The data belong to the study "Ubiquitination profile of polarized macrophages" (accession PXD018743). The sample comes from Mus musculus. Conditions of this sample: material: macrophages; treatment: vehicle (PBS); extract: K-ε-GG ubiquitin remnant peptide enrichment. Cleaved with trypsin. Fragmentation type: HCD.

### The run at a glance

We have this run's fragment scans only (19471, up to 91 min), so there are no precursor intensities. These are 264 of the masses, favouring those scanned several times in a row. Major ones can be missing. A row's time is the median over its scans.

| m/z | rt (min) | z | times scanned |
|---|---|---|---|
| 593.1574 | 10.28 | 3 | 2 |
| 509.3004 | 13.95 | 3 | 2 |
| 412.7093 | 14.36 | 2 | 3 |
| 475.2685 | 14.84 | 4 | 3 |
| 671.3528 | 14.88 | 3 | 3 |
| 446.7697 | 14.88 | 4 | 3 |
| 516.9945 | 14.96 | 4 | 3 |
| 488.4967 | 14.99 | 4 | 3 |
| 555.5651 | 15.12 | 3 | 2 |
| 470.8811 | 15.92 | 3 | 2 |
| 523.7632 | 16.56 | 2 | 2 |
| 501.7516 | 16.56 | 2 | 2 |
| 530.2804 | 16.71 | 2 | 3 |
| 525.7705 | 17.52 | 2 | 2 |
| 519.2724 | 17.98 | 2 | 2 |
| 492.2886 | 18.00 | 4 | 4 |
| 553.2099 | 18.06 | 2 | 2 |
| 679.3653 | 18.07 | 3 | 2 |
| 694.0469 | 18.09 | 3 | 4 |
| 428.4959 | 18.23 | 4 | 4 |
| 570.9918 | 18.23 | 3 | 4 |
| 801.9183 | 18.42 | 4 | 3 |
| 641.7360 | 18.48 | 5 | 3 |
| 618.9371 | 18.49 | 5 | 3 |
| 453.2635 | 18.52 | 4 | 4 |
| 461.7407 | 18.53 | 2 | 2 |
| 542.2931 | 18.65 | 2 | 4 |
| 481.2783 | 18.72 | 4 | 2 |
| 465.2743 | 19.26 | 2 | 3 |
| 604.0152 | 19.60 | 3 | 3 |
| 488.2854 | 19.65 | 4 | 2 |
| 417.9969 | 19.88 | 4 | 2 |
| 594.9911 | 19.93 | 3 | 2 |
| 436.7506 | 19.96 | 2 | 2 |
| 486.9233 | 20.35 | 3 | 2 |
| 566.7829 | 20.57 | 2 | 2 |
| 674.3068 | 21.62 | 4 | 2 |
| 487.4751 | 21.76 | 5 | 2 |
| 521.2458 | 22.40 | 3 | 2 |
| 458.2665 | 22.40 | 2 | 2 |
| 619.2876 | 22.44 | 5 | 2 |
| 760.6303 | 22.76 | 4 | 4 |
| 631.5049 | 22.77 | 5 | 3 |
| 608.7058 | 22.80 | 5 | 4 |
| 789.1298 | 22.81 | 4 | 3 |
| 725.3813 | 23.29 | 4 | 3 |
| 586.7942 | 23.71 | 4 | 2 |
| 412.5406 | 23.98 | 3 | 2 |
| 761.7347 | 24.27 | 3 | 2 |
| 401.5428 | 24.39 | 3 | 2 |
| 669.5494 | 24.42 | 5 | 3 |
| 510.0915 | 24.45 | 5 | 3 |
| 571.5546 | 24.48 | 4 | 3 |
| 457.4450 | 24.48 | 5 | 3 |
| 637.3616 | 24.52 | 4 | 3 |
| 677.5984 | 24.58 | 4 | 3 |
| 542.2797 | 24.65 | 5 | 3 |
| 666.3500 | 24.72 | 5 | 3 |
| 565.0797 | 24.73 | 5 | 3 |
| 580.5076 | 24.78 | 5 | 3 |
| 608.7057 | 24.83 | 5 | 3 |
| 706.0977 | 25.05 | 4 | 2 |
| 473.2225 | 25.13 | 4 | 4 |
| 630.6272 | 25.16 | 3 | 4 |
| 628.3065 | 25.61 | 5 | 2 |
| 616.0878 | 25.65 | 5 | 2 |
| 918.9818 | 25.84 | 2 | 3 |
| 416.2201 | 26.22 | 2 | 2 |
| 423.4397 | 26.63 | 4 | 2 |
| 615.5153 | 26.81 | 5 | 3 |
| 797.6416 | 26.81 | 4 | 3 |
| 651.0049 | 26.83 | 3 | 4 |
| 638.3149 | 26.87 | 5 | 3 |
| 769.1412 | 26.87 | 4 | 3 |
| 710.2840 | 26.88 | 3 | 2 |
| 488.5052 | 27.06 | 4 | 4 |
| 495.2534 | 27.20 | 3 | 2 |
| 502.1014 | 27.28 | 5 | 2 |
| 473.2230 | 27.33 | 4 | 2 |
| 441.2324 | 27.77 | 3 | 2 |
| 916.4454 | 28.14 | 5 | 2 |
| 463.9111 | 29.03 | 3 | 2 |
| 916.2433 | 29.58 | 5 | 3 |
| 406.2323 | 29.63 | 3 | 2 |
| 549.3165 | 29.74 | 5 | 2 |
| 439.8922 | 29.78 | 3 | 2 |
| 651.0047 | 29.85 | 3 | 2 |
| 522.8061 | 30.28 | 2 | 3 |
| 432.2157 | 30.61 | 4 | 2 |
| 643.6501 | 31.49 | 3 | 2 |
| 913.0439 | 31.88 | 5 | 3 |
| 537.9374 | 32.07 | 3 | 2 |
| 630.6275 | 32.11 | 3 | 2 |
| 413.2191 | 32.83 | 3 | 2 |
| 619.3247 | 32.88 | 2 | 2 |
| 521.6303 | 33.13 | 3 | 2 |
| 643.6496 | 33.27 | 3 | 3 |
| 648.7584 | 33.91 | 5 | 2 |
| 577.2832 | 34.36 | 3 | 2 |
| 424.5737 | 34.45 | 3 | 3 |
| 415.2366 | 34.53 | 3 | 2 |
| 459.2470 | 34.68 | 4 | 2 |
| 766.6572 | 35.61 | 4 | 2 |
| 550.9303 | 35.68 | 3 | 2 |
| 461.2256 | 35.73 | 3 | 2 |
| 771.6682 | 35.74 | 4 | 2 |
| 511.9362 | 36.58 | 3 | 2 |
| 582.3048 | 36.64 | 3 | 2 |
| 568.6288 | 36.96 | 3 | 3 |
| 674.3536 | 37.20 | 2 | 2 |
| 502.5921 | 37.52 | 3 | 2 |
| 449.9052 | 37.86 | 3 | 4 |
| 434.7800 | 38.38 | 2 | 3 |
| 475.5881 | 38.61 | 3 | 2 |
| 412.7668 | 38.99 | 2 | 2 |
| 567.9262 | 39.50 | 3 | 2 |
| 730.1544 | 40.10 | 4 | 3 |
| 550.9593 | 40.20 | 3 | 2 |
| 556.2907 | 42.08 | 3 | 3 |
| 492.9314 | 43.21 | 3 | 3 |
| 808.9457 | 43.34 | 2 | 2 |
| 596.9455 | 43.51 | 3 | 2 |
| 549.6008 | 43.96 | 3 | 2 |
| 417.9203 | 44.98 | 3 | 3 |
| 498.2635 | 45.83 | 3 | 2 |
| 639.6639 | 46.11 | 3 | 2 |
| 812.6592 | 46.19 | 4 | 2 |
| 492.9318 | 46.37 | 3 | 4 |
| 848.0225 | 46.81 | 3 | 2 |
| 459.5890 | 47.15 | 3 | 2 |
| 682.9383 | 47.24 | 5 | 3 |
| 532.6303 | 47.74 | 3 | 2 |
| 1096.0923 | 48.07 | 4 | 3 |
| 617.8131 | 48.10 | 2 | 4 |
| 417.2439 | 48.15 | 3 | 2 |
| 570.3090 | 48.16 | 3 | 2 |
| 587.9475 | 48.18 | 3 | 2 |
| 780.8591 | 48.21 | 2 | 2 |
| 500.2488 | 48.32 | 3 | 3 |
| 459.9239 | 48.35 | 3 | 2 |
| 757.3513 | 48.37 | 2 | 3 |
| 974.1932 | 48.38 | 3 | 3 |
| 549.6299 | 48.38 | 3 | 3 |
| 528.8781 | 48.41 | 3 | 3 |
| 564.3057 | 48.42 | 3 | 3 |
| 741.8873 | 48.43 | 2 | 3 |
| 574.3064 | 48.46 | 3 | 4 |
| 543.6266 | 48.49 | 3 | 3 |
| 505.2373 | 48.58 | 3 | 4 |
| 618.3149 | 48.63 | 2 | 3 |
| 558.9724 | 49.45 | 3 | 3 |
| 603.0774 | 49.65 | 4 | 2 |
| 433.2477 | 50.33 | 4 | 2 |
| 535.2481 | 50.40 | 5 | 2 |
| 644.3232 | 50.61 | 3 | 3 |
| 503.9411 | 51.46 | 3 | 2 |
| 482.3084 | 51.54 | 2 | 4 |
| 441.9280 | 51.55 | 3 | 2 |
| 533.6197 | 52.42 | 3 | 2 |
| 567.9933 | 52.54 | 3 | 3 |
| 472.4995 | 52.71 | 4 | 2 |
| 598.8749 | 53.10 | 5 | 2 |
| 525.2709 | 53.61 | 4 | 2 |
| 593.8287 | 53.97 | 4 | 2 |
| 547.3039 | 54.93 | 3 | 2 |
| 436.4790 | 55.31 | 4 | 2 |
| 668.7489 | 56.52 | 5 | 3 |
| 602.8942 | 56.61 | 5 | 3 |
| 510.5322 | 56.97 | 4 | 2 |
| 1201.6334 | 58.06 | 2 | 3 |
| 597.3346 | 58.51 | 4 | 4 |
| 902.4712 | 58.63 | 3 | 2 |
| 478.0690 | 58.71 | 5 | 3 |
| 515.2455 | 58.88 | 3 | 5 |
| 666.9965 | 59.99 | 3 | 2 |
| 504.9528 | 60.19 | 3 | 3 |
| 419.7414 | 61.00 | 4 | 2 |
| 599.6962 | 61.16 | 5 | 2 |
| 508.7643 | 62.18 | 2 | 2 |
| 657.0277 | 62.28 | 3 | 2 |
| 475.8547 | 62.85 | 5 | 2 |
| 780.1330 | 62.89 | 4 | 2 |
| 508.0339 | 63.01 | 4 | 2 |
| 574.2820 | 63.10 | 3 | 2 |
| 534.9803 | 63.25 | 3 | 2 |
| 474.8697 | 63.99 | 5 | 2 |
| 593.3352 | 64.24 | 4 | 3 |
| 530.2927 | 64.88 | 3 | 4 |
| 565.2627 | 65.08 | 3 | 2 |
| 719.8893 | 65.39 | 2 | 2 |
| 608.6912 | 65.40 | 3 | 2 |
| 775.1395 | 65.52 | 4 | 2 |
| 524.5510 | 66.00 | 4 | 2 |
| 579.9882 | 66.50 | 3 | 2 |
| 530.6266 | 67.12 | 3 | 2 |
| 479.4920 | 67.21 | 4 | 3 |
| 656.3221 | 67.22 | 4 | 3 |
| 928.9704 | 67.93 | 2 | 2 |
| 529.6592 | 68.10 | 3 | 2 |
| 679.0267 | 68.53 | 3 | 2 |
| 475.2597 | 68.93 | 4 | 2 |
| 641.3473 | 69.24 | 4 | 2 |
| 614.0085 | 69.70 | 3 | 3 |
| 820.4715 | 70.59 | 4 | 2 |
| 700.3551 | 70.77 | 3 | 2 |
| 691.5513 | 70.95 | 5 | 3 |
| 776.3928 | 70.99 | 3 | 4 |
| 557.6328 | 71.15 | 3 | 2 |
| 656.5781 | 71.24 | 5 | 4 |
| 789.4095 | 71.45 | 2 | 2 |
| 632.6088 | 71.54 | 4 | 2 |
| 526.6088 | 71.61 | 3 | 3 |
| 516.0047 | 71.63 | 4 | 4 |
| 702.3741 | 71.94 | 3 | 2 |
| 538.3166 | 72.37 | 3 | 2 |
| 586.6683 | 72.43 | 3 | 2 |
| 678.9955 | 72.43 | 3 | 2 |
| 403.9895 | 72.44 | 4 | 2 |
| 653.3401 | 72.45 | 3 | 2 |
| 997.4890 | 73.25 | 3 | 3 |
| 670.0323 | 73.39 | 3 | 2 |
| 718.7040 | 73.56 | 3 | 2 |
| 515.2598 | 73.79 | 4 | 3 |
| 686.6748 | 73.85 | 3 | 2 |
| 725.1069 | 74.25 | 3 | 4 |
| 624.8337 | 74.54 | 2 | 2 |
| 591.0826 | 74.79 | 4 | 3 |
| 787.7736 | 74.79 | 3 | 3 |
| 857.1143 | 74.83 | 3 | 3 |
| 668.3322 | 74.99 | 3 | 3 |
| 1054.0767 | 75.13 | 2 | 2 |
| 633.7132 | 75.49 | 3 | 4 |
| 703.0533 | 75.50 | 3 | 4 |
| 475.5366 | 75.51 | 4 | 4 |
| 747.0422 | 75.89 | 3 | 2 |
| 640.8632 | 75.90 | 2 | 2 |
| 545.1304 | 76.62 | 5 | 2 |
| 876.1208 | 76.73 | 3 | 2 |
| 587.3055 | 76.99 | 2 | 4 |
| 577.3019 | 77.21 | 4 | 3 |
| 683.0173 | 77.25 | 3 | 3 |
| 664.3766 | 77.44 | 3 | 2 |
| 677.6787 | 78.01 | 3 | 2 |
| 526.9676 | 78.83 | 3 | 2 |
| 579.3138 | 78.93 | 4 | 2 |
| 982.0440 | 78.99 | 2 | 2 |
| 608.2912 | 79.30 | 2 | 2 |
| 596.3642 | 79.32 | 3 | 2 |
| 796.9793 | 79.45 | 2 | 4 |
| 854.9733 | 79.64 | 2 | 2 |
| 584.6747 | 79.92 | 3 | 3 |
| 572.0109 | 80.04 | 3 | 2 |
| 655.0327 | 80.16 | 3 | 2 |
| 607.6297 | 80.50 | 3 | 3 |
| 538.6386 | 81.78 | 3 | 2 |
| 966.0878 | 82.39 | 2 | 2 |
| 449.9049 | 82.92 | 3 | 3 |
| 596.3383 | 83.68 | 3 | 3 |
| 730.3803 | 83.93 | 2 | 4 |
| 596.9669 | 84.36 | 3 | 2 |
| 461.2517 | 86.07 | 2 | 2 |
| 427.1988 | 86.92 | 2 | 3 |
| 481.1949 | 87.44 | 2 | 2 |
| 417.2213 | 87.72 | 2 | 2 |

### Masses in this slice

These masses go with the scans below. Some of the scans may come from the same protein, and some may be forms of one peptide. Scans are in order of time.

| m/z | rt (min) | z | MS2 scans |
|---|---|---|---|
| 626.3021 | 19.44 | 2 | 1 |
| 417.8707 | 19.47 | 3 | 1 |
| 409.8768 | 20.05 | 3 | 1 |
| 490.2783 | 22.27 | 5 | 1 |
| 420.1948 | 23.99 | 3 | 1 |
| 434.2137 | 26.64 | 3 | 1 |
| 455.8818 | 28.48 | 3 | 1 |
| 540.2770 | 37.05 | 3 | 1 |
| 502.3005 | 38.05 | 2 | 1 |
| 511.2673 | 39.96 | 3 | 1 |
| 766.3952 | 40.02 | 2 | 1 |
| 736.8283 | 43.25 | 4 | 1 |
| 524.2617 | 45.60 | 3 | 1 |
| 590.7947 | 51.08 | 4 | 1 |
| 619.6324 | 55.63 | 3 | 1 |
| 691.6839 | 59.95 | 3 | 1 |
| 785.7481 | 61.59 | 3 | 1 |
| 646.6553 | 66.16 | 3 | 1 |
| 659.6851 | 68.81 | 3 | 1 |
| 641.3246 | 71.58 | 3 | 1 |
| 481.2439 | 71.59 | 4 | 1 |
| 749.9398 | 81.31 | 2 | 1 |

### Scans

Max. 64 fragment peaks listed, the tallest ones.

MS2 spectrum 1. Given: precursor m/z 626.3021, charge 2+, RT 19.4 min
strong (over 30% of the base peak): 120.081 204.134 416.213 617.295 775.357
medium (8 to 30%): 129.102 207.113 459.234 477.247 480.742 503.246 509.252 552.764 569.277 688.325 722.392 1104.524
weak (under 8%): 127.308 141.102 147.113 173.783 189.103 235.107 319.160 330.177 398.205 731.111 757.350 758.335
Best hit: FSK[+114.0429]SANSPDGK - secure
Fragment annotation: F immonium 120.081; y1-H2O 129.102; y1 147.113; y2 204.134; a2 207.113; b2 235.107; y3 319.160; int. SK[+114.0429] 330.177; y4-H2O 398.205; y4 416.213; b3-H2O 459.234; b3 477.247; y5 503.246; y9^2+ 509.252; y10^2+ 552.764; y6 617.295; y7 688.325; y8-H2O 757.350; y8-NH3 758.335; y8 775.357; y10 1104.524

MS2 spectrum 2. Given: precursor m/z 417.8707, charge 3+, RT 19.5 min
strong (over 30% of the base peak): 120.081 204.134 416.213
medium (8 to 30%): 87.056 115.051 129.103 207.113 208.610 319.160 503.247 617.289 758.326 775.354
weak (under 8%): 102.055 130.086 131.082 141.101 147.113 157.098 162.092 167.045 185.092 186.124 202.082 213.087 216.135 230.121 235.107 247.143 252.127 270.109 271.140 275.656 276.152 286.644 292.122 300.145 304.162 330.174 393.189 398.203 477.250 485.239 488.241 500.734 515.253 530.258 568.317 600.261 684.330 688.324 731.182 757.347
Same neutral mass as scan 1, in a different charge state and at about the same time. Shared peaks include scan 1's y1, y2, y3, y4, y5, y6, y7 and y8.
Best hit: FSK[+114.0429]SANSPDGK - secure
Fragment annotation: N immonium 87.056; F immonium 120.081; y1-H2O 129.103; y1-NH3 130.086; y1 147.113; int. SP-CO 157.098; int. SP 185.092; y2-H2O 186.124; int. NS 202.082; y2 204.134; a2 207.113; y4^2+ 208.610; int. PD 213.087; b3-H2O^2+ 230.121; b2 235.107; y5^2+ 252.127; int. PDG 270.109; y6-H2O^2+ 300.145; y3 319.160; int. SK[+114.0429] 330.174; y4-H2O 398.203; y4 416.213; b3 477.250; y5-H2O 485.239; y9-NH3^2+ 500.734; y5 503.247; y6-NH3 600.261; y6 617.289; y7 688.324; y8-H2O 757.347; y8-NH3 758.326; y8 775.354

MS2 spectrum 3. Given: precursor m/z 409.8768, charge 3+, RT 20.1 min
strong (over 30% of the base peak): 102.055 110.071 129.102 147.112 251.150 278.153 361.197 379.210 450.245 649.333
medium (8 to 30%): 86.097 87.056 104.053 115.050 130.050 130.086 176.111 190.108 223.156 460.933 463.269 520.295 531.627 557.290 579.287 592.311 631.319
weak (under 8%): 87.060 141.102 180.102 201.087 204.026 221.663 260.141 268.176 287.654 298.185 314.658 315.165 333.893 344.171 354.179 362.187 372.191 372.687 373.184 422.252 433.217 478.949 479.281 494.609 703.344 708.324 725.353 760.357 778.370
Best hit: HLQAEEK[+114.0429]MK - secure
Fragment annotation: L/I immonium 86.097; E immonium 102.055; M immonium 104.053; H immonium 110.071; y1-H2O 129.102; y1-NH3 130.086; y1 147.112; b3^2+ 190.108; int. AE 201.087; a2 223.156; b2 251.150; y2-H2O 260.141; y2 278.153; b3-H2O 361.197; b3 379.210; a4 422.252; b4-NH3 433.217; b4 450.245; y3 520.295; b5 579.287; y4-H2O 631.319; y4 649.333; b6 708.324; y5-H2O 760.357; y5 778.370

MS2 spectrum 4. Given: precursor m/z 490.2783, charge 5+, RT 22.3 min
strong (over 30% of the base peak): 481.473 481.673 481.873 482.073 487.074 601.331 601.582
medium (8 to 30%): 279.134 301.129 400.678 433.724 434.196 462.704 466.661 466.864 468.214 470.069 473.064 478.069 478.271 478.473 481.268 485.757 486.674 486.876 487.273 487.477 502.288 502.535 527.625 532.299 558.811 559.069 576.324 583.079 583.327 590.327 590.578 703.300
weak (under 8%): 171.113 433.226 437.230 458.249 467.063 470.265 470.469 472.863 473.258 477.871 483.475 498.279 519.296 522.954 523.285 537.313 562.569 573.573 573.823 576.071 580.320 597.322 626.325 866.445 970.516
Best hit: not identified

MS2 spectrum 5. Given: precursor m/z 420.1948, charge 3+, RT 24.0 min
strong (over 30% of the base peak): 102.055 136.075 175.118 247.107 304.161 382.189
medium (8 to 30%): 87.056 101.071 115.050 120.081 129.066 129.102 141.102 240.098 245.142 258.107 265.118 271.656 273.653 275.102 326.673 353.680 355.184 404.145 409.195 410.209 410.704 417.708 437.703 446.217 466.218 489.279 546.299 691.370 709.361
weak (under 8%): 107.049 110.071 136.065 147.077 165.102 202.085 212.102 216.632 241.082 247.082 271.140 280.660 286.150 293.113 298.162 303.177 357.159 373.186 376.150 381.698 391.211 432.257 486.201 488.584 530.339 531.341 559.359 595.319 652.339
Best hit: EYEQYK[+114.0429]ER - secure
Fragment annotation: Q immonium 101.071; a1 102.055; Y immonium 136.075; y1 175.118; a2 265.118; y3^2+ 273.653; b2-H2O 275.102; y2-H2O 286.150; b2 293.113; y2 304.161; y4^2+ 355.184; b3-H2O 404.145; y5-H2O^2+ 410.209; y5-NH3^2+ 410.704; y3 546.299; y4 709.361

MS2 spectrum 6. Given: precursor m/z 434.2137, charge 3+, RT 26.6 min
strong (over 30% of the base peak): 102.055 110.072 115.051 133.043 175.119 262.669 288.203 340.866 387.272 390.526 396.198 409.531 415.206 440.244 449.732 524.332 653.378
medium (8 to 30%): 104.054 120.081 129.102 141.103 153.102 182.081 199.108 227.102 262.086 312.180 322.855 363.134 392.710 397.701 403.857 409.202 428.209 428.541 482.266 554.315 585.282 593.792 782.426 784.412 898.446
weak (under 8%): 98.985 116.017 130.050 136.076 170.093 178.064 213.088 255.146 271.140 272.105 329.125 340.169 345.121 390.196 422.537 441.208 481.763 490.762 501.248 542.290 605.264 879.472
Best hit: C[+57.0215]K[+114.0429]NMEHVLR - secure
Fragment annotation: E immonium 102.055; M immonium 104.054; H immonium 110.072; a1 133.043; y1 175.119; y4^2+ 262.669; y2 288.203; y3 387.272; y6^2+ 392.710; parent-H2O^3+ 428.209; parent-NH3^3+ 428.541; y7^2+ 449.732; y4 524.332; y5 653.378; y6 784.412

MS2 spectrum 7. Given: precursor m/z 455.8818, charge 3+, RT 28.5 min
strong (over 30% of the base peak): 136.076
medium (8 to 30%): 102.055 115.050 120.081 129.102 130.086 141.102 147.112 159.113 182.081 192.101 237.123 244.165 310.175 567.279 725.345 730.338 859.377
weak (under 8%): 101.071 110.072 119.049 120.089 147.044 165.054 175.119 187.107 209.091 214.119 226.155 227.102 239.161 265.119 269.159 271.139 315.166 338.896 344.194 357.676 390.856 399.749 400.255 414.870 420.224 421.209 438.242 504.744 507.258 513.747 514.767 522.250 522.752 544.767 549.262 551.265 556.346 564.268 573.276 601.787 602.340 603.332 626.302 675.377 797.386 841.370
Best hit: YTK[+114.0429]EYEQYK - secure
Fragment annotation: Q immonium 101.071; E immonium 102.055; y1-H2O 129.102; y1-NH3 130.086; Y immonium 136.076; y1 147.112; a2 237.123; b2 265.119; y2 310.175; int. TK[+114.0429] 344.194; y3-H2O 420.224; y3-NH3 421.209; y3 438.242; b3 507.258; y4-H2O 549.262; y7^2+ 551.265; y4 567.279; y8^2+ 601.787; y5 730.338; y6-H2O 841.370; y6 859.377

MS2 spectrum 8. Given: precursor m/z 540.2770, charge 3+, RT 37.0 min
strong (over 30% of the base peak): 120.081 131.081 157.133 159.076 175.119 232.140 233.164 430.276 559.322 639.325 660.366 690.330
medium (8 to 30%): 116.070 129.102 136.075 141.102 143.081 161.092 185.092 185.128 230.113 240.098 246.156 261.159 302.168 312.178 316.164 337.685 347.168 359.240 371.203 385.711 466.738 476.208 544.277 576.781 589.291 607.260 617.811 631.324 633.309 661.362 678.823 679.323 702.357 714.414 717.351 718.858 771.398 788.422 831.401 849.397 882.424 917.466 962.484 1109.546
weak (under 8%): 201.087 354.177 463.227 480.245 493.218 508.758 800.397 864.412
Best hit: M[+15.9949]K[+114.0429]QLAEQTEALAR - secure
Fragment annotation: y1 175.119; y2 246.156; b4^2+ 316.164; y3 359.240; y7-H2O^2+ 385.711; y4 430.276; y5 559.322; b4 631.324; y6 660.366; b11-NH3^2+ 678.823; b11-NH3^2+ 13C 679.323; b5 702.357; y7-NH3 771.398; y7 788.422; b6 831.401; y8 917.466

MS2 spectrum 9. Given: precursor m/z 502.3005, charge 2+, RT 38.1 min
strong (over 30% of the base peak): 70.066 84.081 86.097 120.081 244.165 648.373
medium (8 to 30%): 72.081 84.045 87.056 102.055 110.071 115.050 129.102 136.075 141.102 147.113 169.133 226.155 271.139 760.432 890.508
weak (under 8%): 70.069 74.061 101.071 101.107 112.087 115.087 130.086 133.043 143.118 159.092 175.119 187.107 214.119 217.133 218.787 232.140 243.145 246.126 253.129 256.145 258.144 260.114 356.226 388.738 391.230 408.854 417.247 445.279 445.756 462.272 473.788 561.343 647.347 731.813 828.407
Best hit: LK[+114.0429]SVAFPK - secure
Fragment annotation: P immonium 70.066; V immonium 72.081; K-NH3 immonium 84.081; L/I immonium 86.097; K immonium 101.107; F immonium 120.081; y1-H2O 129.102; y1-NH3 130.086; y1 147.113; int. SV 187.107; y2-H2O 226.155; y2 244.165; int. SVA 258.144; b2 356.226; y3 391.230; y7^2+ 445.756; y4 462.272; y5 561.343; y6 648.373; b6 760.432; y7 890.508

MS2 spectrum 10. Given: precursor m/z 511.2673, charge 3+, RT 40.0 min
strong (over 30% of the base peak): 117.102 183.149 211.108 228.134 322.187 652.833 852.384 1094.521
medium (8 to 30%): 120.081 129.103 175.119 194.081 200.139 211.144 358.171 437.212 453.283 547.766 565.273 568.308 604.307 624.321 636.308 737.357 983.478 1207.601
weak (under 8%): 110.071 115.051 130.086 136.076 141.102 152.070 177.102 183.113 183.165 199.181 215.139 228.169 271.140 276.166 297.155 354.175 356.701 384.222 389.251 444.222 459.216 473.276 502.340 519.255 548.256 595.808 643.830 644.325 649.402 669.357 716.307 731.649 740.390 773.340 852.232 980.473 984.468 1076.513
Best hit: VQPIK[+114.0429]DTAQDFR - secure
Fragment annotation: F immonium 120.081; y1 175.119; int. PI-CO 183.149; a2 200.139; b2-NH3 211.108; int. PI 211.144; b2 228.134; y2 322.187; int. K[+114.0429]D 358.171; y3 437.212; int. PIK[+114.0429] 453.283; int. K[+114.0429]DT 459.216; y8^2+ 547.766; y4 565.273; int. PIK[+114.0429]D 568.308; y9^2+ 604.307; y5 636.308; y10-H2O^2+ 643.830; y10-NH3^2+ 644.325; y10^2+ 652.833; int. PIK[+114.0429]DT 669.357; y6 737.357; int. PIK[+114.0429]DTA 740.390; y7 852.384; y8-H2O 1076.513; y8 1094.521; y9 1207.601

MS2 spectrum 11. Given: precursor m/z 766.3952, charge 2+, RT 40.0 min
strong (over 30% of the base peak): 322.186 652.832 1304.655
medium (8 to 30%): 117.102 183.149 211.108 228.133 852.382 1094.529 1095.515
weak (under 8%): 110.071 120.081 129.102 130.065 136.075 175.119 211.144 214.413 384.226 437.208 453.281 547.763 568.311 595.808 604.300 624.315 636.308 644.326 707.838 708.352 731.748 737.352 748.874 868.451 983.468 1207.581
Same neutral mass as scan 10, in a different charge state and at about the same time. The peaks in common include that scan's y2, y3, y5, y6, y7, y8^2+, y9^2+ and y10^2+.
Best hit: VQPIK[+114.0429]DTAQDFR - secure
Fragment annotation: F immonium 120.081; y1 175.119; int. PI-CO 183.149; b2-NH3 211.108; int. PI 211.144; b2 228.133; y2 322.186; y3 437.208; int. PIK[+114.0429] 453.281; y8^2+ 547.763; int. PIK[+114.0429]D 568.311; y9^2+ 604.300; y5 636.308; y10^2+ 652.832; y11-NH3^2+ 708.352; y6 737.352; y7 852.382; y10 1304.655

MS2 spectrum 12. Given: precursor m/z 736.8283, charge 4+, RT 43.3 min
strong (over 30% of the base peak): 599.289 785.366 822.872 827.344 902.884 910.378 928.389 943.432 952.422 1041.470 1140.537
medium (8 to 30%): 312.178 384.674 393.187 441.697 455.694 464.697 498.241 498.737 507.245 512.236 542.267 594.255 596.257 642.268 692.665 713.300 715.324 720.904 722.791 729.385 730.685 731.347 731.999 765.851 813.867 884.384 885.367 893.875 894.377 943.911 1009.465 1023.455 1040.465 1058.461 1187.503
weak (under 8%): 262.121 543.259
Best hit: FNAHGDANTIVC[+57.0215]NTK[+114.0429]EDGTWGTEHR - secure
Fragment annotation: b2 262.121; y2 312.178; y6-NH3^2+ 384.674; y6^2+ 393.187; b9-H2O^2+ 455.694; b9^2+ 464.697; b10-H2O^2+ 512.236; y4 542.267; y10^2+ 594.255; y5 599.289; b6 642.268; b7 713.300; y11^2+ 715.324; y12^2+ 765.851; y6 785.366; y13-H2O^2+ 813.867; y13^2+ 822.872; b8 827.344; y14-H2O^2+ 893.875; y14-NH3^2+ 894.377; y14^2+ 902.884; b9-H2O 910.378; b9 928.389; y8 943.432; b16^2+ 943.911; y15^2+ 952.422; b10-H2O 1023.455; y9-H2O 1040.465; b10 1041.470; y9 1058.461; b11 1140.537; y10 1187.503

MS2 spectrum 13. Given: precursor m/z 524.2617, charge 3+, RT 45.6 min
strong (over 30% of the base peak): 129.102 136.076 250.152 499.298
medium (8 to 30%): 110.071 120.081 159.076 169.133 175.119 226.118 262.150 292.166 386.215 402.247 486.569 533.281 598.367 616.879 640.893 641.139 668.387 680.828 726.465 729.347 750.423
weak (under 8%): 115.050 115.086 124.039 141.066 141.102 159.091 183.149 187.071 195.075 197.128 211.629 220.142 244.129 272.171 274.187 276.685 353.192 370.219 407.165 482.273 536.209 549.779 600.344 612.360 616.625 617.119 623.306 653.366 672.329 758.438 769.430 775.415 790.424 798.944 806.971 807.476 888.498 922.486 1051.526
Best hit: LPDGHEFK[+114.0429]FPNR - secure
Fragment annotation: H immonium 110.071; F immonium 120.081; y1 175.119; a2 183.149; y3 386.215; y11^3+ 486.569; y4 533.281; y9^2+ 623.306; y10^2+ 680.828; y11^2+ 729.347; y5 775.415; y6 922.486; y7 1051.526

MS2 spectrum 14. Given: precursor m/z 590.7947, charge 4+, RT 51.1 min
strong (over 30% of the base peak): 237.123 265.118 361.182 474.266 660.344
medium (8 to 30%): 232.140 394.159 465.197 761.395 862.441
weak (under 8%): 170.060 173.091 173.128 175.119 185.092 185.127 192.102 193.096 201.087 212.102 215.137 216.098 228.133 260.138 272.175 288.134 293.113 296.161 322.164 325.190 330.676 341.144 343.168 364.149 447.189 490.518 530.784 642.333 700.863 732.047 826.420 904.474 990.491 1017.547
Best hit: TYEAIAK[+114.0429]HNEVQTTWLEGR - secure
Fragment annotation: int. EA-CO 173.091; y1 175.119; int. AI 185.127; int. EA 201.087; int. VQ 228.133; y2 232.140; a2 237.123; int. TW-CO 260.138; b2 265.118; int. TW 288.134; int. YE 293.113; y5-NH3^2+ 322.164; y5^2+ 330.676; y3-H2O 343.168; y3 361.182; int. YEA 364.149; b3 394.159; b4-H2O 447.189; b4 465.197; y4 474.266; y5-H2O 642.333; y5 660.344; y6 761.395; y7 862.441; y8 990.491

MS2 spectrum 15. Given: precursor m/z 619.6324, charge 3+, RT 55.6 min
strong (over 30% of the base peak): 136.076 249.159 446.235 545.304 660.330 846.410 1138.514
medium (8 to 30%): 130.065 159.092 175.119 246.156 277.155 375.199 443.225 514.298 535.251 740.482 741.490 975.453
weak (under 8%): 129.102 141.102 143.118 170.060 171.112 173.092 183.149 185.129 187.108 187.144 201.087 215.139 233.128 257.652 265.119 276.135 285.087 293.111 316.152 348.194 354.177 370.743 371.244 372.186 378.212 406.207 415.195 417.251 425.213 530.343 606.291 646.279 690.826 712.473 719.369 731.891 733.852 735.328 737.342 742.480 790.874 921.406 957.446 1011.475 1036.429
Best hit: YLAEK[+114.0429]YEWDVAEAR - secure
Fragment annotation: Y immonium 136.076; int. VA-CO 143.118; W immonium 159.092; int. VA 171.112; int. AE-CO 173.092; y1 175.119; int. LA 185.129; int. AE 201.087; y2 246.156; a2 249.159; int. YE-CO 265.119; b2 277.155; int. YE 293.111; b3 348.194; int. EK[+114.0429]-H2O 354.177; int. EK[+114.0429] 372.186; y3 375.199; int. K[+114.0429]Y-CO 378.212; int. K[+114.0429]Y 406.207; y7-NH3^2+ 415.195; int. AEK[+114.0429]-H2O 425.213; int. AEK[+114.0429] 443.225; y4 446.235; int. EK[+114.0429]Y 535.251; y5 545.304; int. AEK[+114.0429]Y 606.291; y6 660.330; y10^2+ 690.826; b5 719.369; y12^2+ 790.874; y7 846.410; y8-H2O 957.446; y8 975.453; b7 1011.475; y9 1138.514

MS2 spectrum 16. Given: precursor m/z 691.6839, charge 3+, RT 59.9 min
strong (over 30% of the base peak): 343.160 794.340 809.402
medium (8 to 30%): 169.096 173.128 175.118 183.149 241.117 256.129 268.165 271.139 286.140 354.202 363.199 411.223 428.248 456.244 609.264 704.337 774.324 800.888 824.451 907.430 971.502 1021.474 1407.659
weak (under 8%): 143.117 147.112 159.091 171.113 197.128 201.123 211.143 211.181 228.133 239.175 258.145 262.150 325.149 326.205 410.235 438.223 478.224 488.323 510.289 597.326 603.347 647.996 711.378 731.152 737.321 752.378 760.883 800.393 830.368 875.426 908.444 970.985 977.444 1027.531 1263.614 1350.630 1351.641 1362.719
Best hit: DGLGLPIGSK[+114.0429]NLGQMDTSR - secure
Fragment annotation: int. GL-CO 143.117; int. GL 171.113; y1 175.118; int. LP-CO 183.149; int. LP 211.143; int. NL 228.133; a3 258.145; y2 262.150; int. GLP 268.165; b3 286.140; b4-H2O 325.149; b4 343.160; y3 363.199; a5 428.248; b5 456.244; y4 478.224; y5 609.264; y12^2+ 704.337; int. PIGSK[+114.0429]N 711.378; y6 737.321; y13^2+ 760.883; y7 794.340; y14-H2O^2+ 800.393; y14-NH3^2+ 800.888; y14^2+ 809.402; y8 907.430; y18-NH3^2+ 970.985; y9 1021.474; y10 1263.614; y11 1350.630; y11 13C 1351.641; y12 1407.659

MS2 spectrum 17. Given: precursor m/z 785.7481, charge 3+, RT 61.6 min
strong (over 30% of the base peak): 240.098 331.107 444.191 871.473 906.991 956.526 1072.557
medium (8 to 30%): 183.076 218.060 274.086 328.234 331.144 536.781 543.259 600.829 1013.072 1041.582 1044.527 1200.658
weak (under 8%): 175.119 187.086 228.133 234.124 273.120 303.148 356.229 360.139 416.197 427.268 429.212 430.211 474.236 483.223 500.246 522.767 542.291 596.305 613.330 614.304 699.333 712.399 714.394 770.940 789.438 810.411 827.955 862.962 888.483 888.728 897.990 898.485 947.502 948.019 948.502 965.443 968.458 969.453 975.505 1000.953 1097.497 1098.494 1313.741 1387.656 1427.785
Best hit: [+42.0106]-AC[+57.0215]GLVASNLNLKPGEC[+57.0215]LK[+114.0429]VR - secure
Fragment annotation: y1 175.119; int. C[+57.0215]G 218.060; int. NL 228.133; int. ASN 273.120; b2 274.086; int. LK[+114.0429]-CO 328.234; b3 331.107; int. C[+57.0215]GL 331.144; int. LK[+114.0429] 356.229; a4 416.197; int. SNLN 429.212; int. C[+57.0215]GLV 430.211; b4 444.191; y8^2+ 536.781; b5 543.259; y9^2+ 600.829; b6 614.304; y11^2+ 714.394; y12^2+ 770.940; y5 789.438; y13^2+ 827.955; y14-NH3^2+ 862.962; y14^2+ 871.473; y15-H2O^2+ 897.990; y15-NH3^2+ 898.485; y15^2+ 906.991; y16-NH3^2+ 948.019; y16^2+ 956.526; y7 975.505; y17^2+ 1013.072; y18^2+ 1041.582; y8 1072.557; y9 1200.658; y10 1313.741; y11 1427.785

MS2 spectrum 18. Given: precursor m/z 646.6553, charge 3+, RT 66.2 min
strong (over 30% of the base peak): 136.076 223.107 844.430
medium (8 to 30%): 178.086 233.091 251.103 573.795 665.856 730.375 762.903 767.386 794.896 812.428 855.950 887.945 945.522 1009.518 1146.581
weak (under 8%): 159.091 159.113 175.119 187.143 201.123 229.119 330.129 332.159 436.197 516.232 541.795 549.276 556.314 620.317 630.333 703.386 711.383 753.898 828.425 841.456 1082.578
Best hit: YSVEEAIHK[+114.0429]FALM[+15.9949]NR - secure
Fragment annotation: Y immonium 136.076; y1 175.119; int. VE-CO 201.123; a2 223.107; int. VE 229.119; b2-H2O 233.091; b2 251.103; int. EEA 330.129; b3-H2O 332.159; y3 436.197; y8-CH4SO^2+ 541.795; y4 549.276; y8^2+ 573.795; y5 620.317; y9^2+ 630.333; y10^2+ 665.856; y6-CH4SO 703.386; y11^2+ 730.375; y12-CH4SO^2+ 762.903; y6 767.386; y12^2+ 794.896; y13-CH4SO^2+ 812.428; y13^2+ 844.430; y14-CH4SO^2+ 855.950; y14^2+ 887.945; y7-CH4SO 945.522; y7 1009.518; y8-CH4SO 1082.578; y8 1146.581

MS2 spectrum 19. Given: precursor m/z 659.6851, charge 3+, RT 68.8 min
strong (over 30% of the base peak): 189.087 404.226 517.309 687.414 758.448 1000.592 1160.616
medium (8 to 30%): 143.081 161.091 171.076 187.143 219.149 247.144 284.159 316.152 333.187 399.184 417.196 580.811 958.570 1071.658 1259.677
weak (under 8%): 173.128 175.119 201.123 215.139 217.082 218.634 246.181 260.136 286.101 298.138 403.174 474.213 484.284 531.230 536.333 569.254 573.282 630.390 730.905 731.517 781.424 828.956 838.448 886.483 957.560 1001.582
Best hit: STLTDSLVC[+57.0215]K[+114.0429]AGIIASAR - secure
Fragment annotation: a2 161.091; b2-H2O 171.076; int. SL-CO 173.128; y1 175.119; int. TL-CO 187.143; b2 189.087; int. SL 201.123; int. TL 215.139; int. TD 217.082; b3-H2O 284.159; int. DSL-H2O 298.138; int. DSL 316.152; y3 333.187; int. C[+57.0215]K[+114.0429] 403.174; y4 404.226; int. LTDS 417.196; int. C[+57.0215]K[+114.0429]A 474.213; int. K[+114.0429]AGI 484.284; y5 517.309; int. C[+57.0215]K[+114.0429]AG 531.230; int. VC[+57.0215]K[+114.0429]A 573.282; y10^2+ 580.811; y6 630.390; y7 687.414; y8 758.448; y15^2+ 838.448; y16-NH3^2+ 886.483; y9 1000.592; y10 1160.616; y11 1259.677

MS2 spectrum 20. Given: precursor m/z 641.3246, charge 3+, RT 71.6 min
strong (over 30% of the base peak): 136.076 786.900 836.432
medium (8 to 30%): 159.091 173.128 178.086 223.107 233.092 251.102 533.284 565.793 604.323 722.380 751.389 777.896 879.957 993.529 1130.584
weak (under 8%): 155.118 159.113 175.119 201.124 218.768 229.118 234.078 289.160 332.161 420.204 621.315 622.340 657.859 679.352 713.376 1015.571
Compared with scan 18, this peptide measures about 15.99 Da lighter. Shared peaks include that scan's b2 and y1. Moved by the same mass: that scan's y3 to 420.204, y4 to 533.284, y5 to 604.323, y6 to 751.389, y7 to 993.529.
Best hit: YSVEEAIHK[+114.0429]FALMNR - secure
Fragment annotation: Y immonium 136.076; y1 175.119; int. VE-CO 201.124; a2 223.107; int. VE 229.118; b2-H2O 233.092; b2 251.102; y2 289.160; b3-H2O 332.161; y3 420.204; y4 533.284; y8^2+ 565.793; y5 604.323; y9^2+ 622.340; y10^2+ 657.859; y11-H2O^2+ 713.376; y11^2+ 722.380; y6 751.389; y12-H2O^2+ 777.896; y12^2+ 786.900; y13^2+ 836.432; y14^2+ 879.957; y7 993.529; y8 1130.584

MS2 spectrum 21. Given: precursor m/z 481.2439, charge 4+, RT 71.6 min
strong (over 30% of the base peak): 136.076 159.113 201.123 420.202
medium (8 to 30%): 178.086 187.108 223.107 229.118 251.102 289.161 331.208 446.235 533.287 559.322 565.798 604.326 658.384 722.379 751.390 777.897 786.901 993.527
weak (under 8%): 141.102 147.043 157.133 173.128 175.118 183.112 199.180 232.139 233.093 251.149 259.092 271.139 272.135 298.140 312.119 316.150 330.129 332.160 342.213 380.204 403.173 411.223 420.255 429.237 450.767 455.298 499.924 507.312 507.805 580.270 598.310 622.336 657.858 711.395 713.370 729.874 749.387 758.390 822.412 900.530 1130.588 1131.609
The same neutral mass as scan 20, at another charge and at about the same time. Recurring here: that scan's y6, y7, y8, y8^2+, y9^2+, y10^2+, y11^2+ and y12^2+.
Best hit: YSVEEAIHK[+114.0429]FALMNR - secure
Fragment annotation: Y immonium 136.076; int. SV-CO 159.113; y1 175.118; int. SV 187.108; int. VE-CO 201.123; a2 223.107; int. VE 229.118; b2-H2O 233.093; b2 251.102; int. IH 251.149; int. EE 259.092; y2-NH3 272.135; y2 289.161; int. SVE-H2O 298.140; int. EEA-H2O 312.119; int. SVE 316.150; int. EEA 330.129; b3-H2O 332.160; int. HK[+114.0429] 380.204; y3-NH3 403.173; y3 420.202; y4 533.287; y8^2+ 565.798; int. HK[+114.0429]FA 598.310; y5 604.326; y9^2+ 622.336; y10^2+ 657.858; y11-H2O^2+ 713.370; y11^2+ 722.379; y6 751.390; y12-H2O^2+ 777.897; y12^2+ 786.901; y7 993.527; y8 1130.588

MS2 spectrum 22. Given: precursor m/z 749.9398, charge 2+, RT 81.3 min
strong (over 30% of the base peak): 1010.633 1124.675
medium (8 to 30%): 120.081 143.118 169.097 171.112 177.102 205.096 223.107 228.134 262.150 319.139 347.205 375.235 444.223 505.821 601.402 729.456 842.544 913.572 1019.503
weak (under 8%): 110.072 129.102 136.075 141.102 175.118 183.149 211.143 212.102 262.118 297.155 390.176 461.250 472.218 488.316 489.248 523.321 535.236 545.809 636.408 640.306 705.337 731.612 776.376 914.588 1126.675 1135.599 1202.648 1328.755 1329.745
Best hit: VAGFNPALQLILSR - secure
Fragment annotation: F immonium 120.081; int. PA-CO 141.102; a2 143.118; int. PA 169.097; b2 171.112; y1 175.118; int. GF-CO 177.102; int. GF 205.096; int. NP 212.102; b3 228.134; int. FN 262.118; y2 262.150; int. GFN 319.139; y3 375.235; int. AGFN 390.176; a5 461.250; b5-NH3 472.218; y4 488.316; b5 489.248; y9^2+ 505.821; int. PALQL 523.321; y5 601.402; int. PALQLI 636.408; b7-NH3 640.306; y6 729.456; y7 842.544; y8 913.572; y9 1010.633; y10 1124.675; y12 1328.755

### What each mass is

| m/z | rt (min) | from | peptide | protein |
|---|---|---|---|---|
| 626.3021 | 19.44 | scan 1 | FSK[+114.0429]SANSPDGK | Eef2 |
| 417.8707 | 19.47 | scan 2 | FSK[+114.0429]SANSPDGK | Eef2 |
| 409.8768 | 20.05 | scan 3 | HLQAEEK[+114.0429]MK | Trim35 |
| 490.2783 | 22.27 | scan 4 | unassigned | - |
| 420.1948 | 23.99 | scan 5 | EYEQYK[+114.0429]ER | Stambp |
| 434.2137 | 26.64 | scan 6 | C[+57.0215]K[+114.0429]NMEHVLR | Trim35 |
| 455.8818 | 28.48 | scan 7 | YTK[+114.0429]EYEQYK | Stambp |
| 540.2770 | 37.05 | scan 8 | M[+15.9949]K[+114.0429]QLAEQTEALAR | Trim35 |
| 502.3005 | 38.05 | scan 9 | LK[+114.0429]SVAFPK | Stambp (or a close relative) |
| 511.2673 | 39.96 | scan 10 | VQPIK[+114.0429]DTAQDFR | Trim35 |
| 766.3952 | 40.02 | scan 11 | VQPIK[+114.0429]DTAQDFR | Trim35 |
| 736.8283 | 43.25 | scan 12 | FNAHGDANTIVC[+57.0215]NTK[+114.0429]EDGTWGTEHR | Lgals1 |
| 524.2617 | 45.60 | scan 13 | LPDGHEFK[+114.0429]FPNR | Lgals1 |
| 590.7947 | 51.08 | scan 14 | TYEAIAK[+114.0429]HNEVQTTWLEGR | Trim35 |
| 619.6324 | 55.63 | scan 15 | YLAEK[+114.0429]YEWDVAEAR | Eef2 |
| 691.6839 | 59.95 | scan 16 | DGLGLPIGSK[+114.0429]NLGQMDTSR | Trerf1 |
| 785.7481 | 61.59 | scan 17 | [+42.0106]-AC[+57.0215]GLVASNLNLKPGEC[+57.0215]LK[+114.0429]VR | Lgals1 |
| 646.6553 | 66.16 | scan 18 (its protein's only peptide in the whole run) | YSVEEAIHK[+114.0429]FALM[+15.9949]NR | Snx10 (rests on one peptide) |
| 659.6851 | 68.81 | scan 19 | STLTDSLVC[+57.0215]K[+114.0429]AGIIASAR | Eef2 |
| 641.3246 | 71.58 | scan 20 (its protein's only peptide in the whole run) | YSVEEAIHK[+114.0429]FALMNR | Snx10 (rests on one peptide) |
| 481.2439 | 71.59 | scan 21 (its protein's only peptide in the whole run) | YSVEEAIHK[+114.0429]FALMNR | Snx10 (rests on one peptide) |
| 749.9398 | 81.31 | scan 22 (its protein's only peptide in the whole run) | VAGFNPALQLILSR | Tor1aip2 (rests on one peptide) |

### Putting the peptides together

- Scans 1, 2, 15 and 19: 3 peptides of Elongation factor 2 (Eef2, P58252). These scans cover residues 33-50, 273-283 and 634-647 of its 858 residues.
- Scans 3, 6, 8, 10, 11 and 14: 5 peptides of E3 ubiquitin-protein ligase TRIM35 (Trim35, Q8C006). These scans cover residues 134-145, 148-156, 168-186 and 217-236 of its 501 residues.
- Scans 5, 7 and 9: 3 peptides of STAM-binding protein (Stambp, Q9CQ26). These scans cover residues 95-102 and 114-124 of its 424 residues. 1 of the peptides could also come from a close relative.
- Scans 12, 13 and 17: 3 peptides of Galectin-1 (Lgals1, P16045). These scans cover residues 2-21, 50-74 and 101-112 of its 135 residues.